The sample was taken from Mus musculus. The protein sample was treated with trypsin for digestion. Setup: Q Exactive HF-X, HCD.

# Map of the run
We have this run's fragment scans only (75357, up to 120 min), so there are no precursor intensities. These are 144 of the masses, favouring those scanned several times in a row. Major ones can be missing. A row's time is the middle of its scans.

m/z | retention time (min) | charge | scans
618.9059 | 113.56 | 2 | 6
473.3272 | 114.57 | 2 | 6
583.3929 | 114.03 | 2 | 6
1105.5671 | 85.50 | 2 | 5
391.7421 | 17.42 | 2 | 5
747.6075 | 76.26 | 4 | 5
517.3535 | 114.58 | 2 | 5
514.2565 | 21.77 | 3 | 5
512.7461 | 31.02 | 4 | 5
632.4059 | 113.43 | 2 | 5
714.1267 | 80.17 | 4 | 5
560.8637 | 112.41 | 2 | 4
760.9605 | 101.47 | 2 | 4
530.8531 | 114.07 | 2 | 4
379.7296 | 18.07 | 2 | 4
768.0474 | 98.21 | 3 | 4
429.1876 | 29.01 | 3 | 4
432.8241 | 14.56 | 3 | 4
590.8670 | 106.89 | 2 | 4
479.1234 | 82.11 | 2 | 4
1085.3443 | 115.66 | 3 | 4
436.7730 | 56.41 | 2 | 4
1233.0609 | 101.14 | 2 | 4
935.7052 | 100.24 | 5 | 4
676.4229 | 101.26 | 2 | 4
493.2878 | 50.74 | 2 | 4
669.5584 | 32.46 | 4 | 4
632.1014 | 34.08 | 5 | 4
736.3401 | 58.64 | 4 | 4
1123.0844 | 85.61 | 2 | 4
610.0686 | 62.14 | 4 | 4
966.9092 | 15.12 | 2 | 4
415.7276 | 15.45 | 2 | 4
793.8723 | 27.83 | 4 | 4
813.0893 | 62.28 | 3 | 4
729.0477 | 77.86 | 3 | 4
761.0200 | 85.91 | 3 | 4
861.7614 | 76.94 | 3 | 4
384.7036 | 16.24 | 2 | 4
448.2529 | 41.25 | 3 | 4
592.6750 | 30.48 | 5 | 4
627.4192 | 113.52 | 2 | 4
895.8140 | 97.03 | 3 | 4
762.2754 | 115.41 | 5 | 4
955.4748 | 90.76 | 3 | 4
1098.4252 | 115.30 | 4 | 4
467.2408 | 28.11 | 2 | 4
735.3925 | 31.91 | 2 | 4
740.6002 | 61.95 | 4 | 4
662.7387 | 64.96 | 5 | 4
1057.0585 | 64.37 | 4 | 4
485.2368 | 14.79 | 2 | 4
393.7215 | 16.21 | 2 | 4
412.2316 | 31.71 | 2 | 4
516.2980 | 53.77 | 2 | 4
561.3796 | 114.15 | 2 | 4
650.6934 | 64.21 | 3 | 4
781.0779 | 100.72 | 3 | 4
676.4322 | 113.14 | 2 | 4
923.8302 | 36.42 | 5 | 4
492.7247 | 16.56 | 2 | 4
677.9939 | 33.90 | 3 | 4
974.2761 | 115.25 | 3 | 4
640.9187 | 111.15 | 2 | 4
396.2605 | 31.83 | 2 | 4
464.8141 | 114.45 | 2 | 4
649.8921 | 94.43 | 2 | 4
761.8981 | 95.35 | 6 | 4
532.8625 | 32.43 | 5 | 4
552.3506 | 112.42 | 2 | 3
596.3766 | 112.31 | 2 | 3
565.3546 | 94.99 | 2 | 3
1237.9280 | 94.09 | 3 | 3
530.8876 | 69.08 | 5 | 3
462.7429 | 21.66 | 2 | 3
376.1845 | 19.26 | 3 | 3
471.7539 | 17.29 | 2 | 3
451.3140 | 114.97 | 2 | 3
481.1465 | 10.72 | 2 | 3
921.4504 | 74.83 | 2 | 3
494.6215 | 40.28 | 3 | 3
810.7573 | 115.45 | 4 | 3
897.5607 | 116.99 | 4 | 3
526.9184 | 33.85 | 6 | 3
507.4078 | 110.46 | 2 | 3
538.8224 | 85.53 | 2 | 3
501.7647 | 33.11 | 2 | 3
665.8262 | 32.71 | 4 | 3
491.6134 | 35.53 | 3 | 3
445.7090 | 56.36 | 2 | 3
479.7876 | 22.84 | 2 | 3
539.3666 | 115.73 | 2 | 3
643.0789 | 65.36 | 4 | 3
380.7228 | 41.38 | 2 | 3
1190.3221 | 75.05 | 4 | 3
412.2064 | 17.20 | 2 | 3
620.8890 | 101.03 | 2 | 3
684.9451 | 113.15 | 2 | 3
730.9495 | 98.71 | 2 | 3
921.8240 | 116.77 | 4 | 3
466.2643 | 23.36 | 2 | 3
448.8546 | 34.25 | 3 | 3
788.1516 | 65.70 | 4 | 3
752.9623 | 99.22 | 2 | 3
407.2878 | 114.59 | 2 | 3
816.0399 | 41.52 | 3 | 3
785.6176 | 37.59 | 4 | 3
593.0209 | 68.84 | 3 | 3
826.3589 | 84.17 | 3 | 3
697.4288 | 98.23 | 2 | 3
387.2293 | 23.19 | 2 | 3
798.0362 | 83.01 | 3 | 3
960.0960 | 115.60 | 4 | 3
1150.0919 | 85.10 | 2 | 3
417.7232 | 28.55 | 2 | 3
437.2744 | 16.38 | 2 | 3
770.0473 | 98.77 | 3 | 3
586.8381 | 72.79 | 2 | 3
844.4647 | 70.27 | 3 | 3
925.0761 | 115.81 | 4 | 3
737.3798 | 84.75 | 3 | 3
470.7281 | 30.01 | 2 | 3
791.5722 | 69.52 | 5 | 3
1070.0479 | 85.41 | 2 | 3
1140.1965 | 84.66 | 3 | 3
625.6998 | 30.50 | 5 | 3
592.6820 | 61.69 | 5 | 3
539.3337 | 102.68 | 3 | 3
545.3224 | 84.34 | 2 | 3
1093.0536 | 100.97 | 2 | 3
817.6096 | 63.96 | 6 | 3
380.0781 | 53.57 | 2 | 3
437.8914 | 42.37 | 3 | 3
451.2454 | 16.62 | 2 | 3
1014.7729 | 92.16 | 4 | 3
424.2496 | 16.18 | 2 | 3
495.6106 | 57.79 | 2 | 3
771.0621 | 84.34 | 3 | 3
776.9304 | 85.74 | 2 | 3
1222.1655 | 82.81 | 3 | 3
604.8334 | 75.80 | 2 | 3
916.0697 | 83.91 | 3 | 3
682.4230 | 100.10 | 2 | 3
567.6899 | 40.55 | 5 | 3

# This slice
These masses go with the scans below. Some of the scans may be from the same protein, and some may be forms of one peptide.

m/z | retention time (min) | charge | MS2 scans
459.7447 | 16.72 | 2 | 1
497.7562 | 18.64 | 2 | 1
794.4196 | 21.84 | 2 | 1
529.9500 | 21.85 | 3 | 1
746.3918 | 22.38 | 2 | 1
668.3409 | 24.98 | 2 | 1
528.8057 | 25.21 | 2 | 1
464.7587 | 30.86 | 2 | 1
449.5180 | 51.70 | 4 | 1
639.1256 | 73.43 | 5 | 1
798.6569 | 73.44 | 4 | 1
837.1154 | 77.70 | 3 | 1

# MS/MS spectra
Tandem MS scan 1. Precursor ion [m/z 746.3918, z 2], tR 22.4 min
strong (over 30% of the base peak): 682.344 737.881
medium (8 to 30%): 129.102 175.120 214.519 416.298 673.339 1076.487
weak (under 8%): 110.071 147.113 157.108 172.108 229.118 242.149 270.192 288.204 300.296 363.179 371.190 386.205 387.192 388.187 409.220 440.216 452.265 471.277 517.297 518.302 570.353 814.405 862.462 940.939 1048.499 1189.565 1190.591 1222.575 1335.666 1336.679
Suggested sequence: RLSSGEDTTELRK [99%]
Source protein: RNA-binding protein 27 (Rbm27, Q5SFM8)
Fragment matches: y1-18 = 129.10; y1 = 147.11; b2 = 270.19; y3 = 416.30; b12^2 = 673.34; precursor-17^2 = 737.88; y7 = 862.46; b10 = 1076.49; b11 = 1189.57; y11 = 1222.58; y12 = 1335.67; y12+i = 1336.68

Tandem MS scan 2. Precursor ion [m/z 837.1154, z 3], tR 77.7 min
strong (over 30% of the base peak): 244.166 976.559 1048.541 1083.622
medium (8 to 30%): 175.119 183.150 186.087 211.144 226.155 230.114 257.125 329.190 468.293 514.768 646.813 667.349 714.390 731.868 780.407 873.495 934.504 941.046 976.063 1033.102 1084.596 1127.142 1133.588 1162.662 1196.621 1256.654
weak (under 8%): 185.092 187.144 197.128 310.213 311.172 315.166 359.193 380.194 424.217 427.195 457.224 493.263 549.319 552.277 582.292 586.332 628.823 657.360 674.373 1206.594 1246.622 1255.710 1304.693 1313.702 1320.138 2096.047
Suggested sequence: VAPSSEERNIIHELFLTTLDPK [90%]
Source protein: Acyl-coenzyme A thioesterase 9, mitochondrial (Acot9, Q9R0X4)
Fragment matches: y2-18 = 226.16; y2 = 244.17; y3 = 359.19; internal-IHE = 380.19; b5-18 = 424.22; y11^2 = 657.36; b12^2 = 667.35; y6 = 674.37; b13^2 = 731.87; b20^2 = 1133.59; b11 = 1196.62; y11 = 1313.70

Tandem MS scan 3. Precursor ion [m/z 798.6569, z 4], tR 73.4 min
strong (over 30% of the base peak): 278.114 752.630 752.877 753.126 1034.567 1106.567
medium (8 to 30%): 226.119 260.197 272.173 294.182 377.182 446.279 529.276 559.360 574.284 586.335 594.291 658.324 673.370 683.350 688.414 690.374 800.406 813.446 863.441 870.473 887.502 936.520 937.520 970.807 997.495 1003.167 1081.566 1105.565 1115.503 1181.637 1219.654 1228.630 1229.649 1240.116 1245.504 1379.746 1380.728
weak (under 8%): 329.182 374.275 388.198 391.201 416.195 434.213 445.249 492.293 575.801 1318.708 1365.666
Suggested sequence: ALPGGGFIEEEKDELLQHFSATNQASKFK [90%]
Source protein: RNA-binding protein 27 (Rbm27, Q5SFM8)
Fragment matches: y2 = 294.18; y12^2 = 683.35; y27^4 = 752.63; y27^4+i = 752.88; y27^4+2i = 753.13; y26^3 = 970.81; y27^3 = 1003.17; y10 = 1081.57; b12 = 1228.63; y21^2 = 1240.12
Looks chimeric with: VKESQTPASSPTFFQAELWIK (3+), giving y2 = 260.20; y3 = 446.28; y4 = 559.36; y7 = 887.50; y8 = 1034.57; y9 = 1181.64; y11 = 1379.75

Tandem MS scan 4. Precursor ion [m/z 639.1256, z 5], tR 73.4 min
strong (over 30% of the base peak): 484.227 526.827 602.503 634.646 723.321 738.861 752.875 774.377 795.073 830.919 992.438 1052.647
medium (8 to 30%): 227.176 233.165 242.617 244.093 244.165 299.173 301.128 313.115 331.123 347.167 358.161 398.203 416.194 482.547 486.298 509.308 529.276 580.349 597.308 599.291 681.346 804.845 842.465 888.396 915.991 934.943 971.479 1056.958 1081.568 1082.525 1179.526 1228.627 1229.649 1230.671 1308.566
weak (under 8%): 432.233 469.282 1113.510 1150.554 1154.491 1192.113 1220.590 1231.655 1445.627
Suggested sequence: ALPGGGFIEEEKDELLQHFSATNQASKFK [60%]
Source protein: RNA-binding protein 27 (Rbm27, Q5SFM8), if the peptide is right
Fragment matches: y4 = 509.31; y5 = 580.35; y16-18^2 = 915.99; b10 = 971.48; y10 = 1081.57; b11-18 = 1082.53; b12 = 1228.63

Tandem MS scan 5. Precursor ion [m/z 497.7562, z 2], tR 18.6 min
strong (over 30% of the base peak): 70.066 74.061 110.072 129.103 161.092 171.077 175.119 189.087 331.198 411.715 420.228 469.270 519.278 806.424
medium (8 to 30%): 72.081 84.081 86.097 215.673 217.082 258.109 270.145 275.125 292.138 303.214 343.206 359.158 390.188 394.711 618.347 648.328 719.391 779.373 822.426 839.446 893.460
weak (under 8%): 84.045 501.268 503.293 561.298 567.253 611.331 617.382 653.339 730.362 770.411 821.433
Suggested sequence: TSSTVSTPSK [99%]
Source protein: RNA-binding protein 27 (Rbm27, Q5SFM8)
Fragment matches: imm(P) = 70.07; imm(V) = 72.08; a1 = 74.06; imm(K-17) = 84.08; y1-18 = 129.10; a2 = 161.09; b2-18 = 171.08; b2 = 189.09; b3-18 = 258.11; y3 = 331.20; b4-18 = 359.16; y8-18^2 = 394.71; y5-18 = 501.27; y5 = 519.28; y6 = 618.35; y7 = 719.39; y8 = 806.42; y9 = 893.46

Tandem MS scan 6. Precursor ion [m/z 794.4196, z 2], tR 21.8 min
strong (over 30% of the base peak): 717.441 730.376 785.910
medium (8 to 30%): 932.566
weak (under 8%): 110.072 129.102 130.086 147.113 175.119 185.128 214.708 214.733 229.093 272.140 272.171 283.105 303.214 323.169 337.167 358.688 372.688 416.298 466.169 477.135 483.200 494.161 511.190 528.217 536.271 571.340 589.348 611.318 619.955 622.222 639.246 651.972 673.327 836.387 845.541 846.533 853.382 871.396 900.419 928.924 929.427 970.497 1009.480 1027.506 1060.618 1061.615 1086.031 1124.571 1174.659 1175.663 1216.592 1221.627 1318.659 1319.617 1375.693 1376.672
Suggested sequence: QGNNNQSKPGFLRK [99%]
Source protein: RNA-binding protein 27 (Rbm27, Q5SFM8)
Fragment matches: y1-18 = 129.10; y1-17 = 130.09; y1 = 147.11; internal-NN = 229.09; b3-17 = 283.11; y2 = 303.21; y3 = 416.30; b5-17 = 511.19; b5 = 528.22; b6-17 = 639.25; y6 = 717.44; precursor-17^2 = 785.91; y7 = 845.54; b8-18 = 853.38; b8 = 871.40; y8 = 932.57; y9 = 1060.62; y9+i = 1061.62; y10 = 1174.66; y10+i = 1175.66

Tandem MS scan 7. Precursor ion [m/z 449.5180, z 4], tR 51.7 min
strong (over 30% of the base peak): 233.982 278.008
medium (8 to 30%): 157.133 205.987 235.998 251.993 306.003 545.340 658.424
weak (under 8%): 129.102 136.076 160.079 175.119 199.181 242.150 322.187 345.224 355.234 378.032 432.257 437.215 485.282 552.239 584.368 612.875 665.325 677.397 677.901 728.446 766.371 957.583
Suggested sequence: AISGLEGPLTKKPWLGK [90%]
Source protein: RNA-binding protein 27 (Rbm27, Q5SFM8)
Fragment matches: y1-18 = 129.10; a2 = 157.13; y4-18 = 485.28; y10^2 = 584.37; y11^2 = 612.88; y12^2 = 677.40; y12^2+i = 677.90; y6 = 728.45; y8 = 957.58

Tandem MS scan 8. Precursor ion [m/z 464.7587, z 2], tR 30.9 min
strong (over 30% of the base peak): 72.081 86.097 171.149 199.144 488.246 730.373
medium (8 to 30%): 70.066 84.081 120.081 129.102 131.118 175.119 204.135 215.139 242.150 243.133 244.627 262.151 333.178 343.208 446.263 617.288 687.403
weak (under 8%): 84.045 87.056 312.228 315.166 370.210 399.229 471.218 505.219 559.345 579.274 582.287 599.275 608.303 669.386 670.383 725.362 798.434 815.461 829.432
Suggested sequence: VVLEPESR [99%]
Source protein: RNA-binding protein 27 (Rbm27, Q5SFM8)
Fragment matches: imm(P) = 70.07; imm(V) = 72.08; imm(E-18) = 84.05; imm(L/I) = 86.10; a2 = 171.15; y1 = 175.12; b2 = 199.14; internal-LE-28 = 215.14; internal-LE = 243.13; y4^2 = 244.63; y2 = 262.15; b3 = 312.23; y4-17 = 471.22; y4 = 488.25; y5-18 = 599.28; y5 = 617.29; y6 = 730.37
Looks chimeric with: IQQIIEGK (2+), giving y2 = 204.14; b2 = 242.15; y3 = 333.18; b3 = 370.21; y4 = 446.26; y5 = 559.35; y6 = 687.40; y7 = 815.46

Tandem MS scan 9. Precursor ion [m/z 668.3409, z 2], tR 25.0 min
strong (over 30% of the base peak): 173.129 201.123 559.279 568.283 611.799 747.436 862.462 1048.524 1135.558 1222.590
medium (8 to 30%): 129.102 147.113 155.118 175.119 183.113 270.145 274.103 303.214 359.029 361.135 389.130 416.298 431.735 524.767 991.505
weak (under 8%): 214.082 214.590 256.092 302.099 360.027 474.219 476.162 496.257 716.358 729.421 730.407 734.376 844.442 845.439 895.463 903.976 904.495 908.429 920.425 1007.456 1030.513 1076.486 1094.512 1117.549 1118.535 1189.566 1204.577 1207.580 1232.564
Relative to scan 1, this peptide measures about 156.10 Da lighter. Shared peaks include that scan's y1, y3, y7 and y11.
Suggested sequence: LSSGEDTTELRK [99%]
Source protein: RNA-binding protein 27 (Rbm27, Q5SFM8)
Fragment matches: y1-18 = 129.10; y1 = 147.11; a2 = 173.13; b2-18 = 183.11; b2 = 201.12; internal-SGE-18 = 256.09; b3-18 = 270.15; internal-SGE = 274.10; internal-GED = 302.10; y2 = 303.21; internal-SSGE = 361.14; internal-SGED = 389.13; y3 = 416.30; y7^2 = 431.74; b5 = 474.22; y8^2 = 496.26; y9^2 = 524.77; y10-18^2 = 559.28; y10^2 = 568.28; y11^2 = 611.80; y6-18 = 729.42; y6-17 = 730.41; y6 = 747.44; y7-17 = 845.44; y7 = 862.46; y8 = 991.51; y9-18 = 1030.51; y9 = 1048.52; y10-18 = 1117.55; y10-17 = 1118.54; y10 = 1135.56; b11 = 1189.57; y11-18 = 1204.58; y11 = 1222.59

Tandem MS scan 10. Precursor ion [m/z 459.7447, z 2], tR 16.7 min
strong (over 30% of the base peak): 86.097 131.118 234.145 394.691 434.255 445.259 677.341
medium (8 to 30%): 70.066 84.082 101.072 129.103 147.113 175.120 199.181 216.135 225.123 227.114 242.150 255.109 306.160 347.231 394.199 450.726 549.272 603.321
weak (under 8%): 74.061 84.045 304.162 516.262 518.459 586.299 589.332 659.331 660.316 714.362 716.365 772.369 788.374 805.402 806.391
Suggested sequence: LQQDMRK [99%]
Source protein: RNA-binding protein 27 (Rbm27, Q5SFM8)
Fragment matches: imm(Q-17) = 84.05; imm(K-17) = 84.08; imm(L/I) = 86.10; imm(Q) = 101.07; y1-18 = 129.10; y1 = 147.11; b2-17 = 225.12; b2 = 242.15; y6-18^2 = 394.20; y6-17^2 = 394.69; y3 = 434.26; y5-18 = 659.33; y5-17 = 660.32; y5 = 677.34; y6-17 = 788.37; y6 = 805.40

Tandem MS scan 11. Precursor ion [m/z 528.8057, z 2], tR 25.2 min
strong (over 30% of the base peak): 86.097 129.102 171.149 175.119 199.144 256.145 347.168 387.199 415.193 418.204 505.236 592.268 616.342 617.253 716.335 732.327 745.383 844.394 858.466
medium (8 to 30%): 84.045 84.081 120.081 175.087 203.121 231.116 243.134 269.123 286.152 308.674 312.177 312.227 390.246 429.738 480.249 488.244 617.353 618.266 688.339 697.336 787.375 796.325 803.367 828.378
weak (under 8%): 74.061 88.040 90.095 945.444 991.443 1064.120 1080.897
Against scan 8, this peptide measures about 128.09 Da heavier. The peaks in common include scan 8's b2 and b3. Moved by the same mass, divided by the ion's charge: that scan's y2 to 390.25 (y3 here), y4 to 616.34 (y5 here), y4^2 to 308.67 (y5^2 here), y5 to 745.38 (y6 here), y6 to 858.47 (y7 here).
Suggested sequence: VVLEPESRK [98%]
Source protein: RNA-binding protein 27 (Rbm27, Q5SFM8)
Fragment matches: imm(E-18) = 84.05; imm(K-17) = 84.08; imm(L/I) = 86.10; y1-18 = 129.10; a2 = 171.15; b2 = 199.14; y5^2 = 308.67; b3 = 312.23; y3 = 390.25; y7^2 = 429.74; y5 = 616.34; y6 = 745.38; y7 = 858.47

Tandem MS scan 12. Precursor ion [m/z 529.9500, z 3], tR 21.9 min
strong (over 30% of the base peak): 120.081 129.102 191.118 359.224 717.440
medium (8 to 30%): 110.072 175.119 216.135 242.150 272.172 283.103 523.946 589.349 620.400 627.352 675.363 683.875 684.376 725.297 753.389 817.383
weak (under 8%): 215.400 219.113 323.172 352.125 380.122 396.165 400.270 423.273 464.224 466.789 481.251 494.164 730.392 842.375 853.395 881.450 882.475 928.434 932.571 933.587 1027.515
Suggested sequence: QGNNNQSKPGFLRK [90%]
Source protein: RNA-binding protein 27 (Rbm27, Q5SFM8)
Fragment matches: imm(F) = 120.08; y1-18 = 129.10; b3-17 = 283.10; y6^2 = 359.22; b4-18 = 396.17; y7^2 = 423.27; y8^2 = 466.79; precursor-18^3 = 523.95; y6 = 717.44; b7-18 = 725.30; y13^2 = 730.39; b8-18 = 853.40; y8 = 932.57

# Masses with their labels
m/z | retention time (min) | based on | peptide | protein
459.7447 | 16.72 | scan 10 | LQQDMRK | Rbm27
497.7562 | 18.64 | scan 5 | TSSTVSTPSK | Rbm27
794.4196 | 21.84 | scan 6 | QGNNNQSKPGFLRK | Rbm27
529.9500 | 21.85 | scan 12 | QGNNNQSKPGFLRK | Rbm27
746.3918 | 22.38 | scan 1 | RLSSGEDTTELRK | Rbm27
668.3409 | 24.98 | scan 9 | LSSGEDTTELRK | Rbm27
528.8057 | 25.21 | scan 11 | VVLEPESRK | Rbm27
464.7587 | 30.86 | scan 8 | VVLEPESR | Rbm27
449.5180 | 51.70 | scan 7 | AISGLEGPLTKKPWLGK | Rbm27
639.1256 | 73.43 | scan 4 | ALPGGGFIEEEKDELLQHFSATNQASKFK (uncertain) | Rbm27, if the peptide is right
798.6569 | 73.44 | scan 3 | ALPGGGFIEEEKDELLQHFSATNQASKFK | Rbm27
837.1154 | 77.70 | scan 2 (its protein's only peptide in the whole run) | VAPSSEERNIIHELFLTTLDPK | Acot9 (rests on one peptide)

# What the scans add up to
- Scans 1, 3, 5, 6, 7, 8, 9, 10, 11 and 12: 9 peptides of RNA-binding protein 27 (Rbm27, Q5SFM8). These scans cover residues 554-562, 564-594, 823-829, 883-892, 913-925 and 977-1005 of its 1060 residues. Scan 4 may belong here too.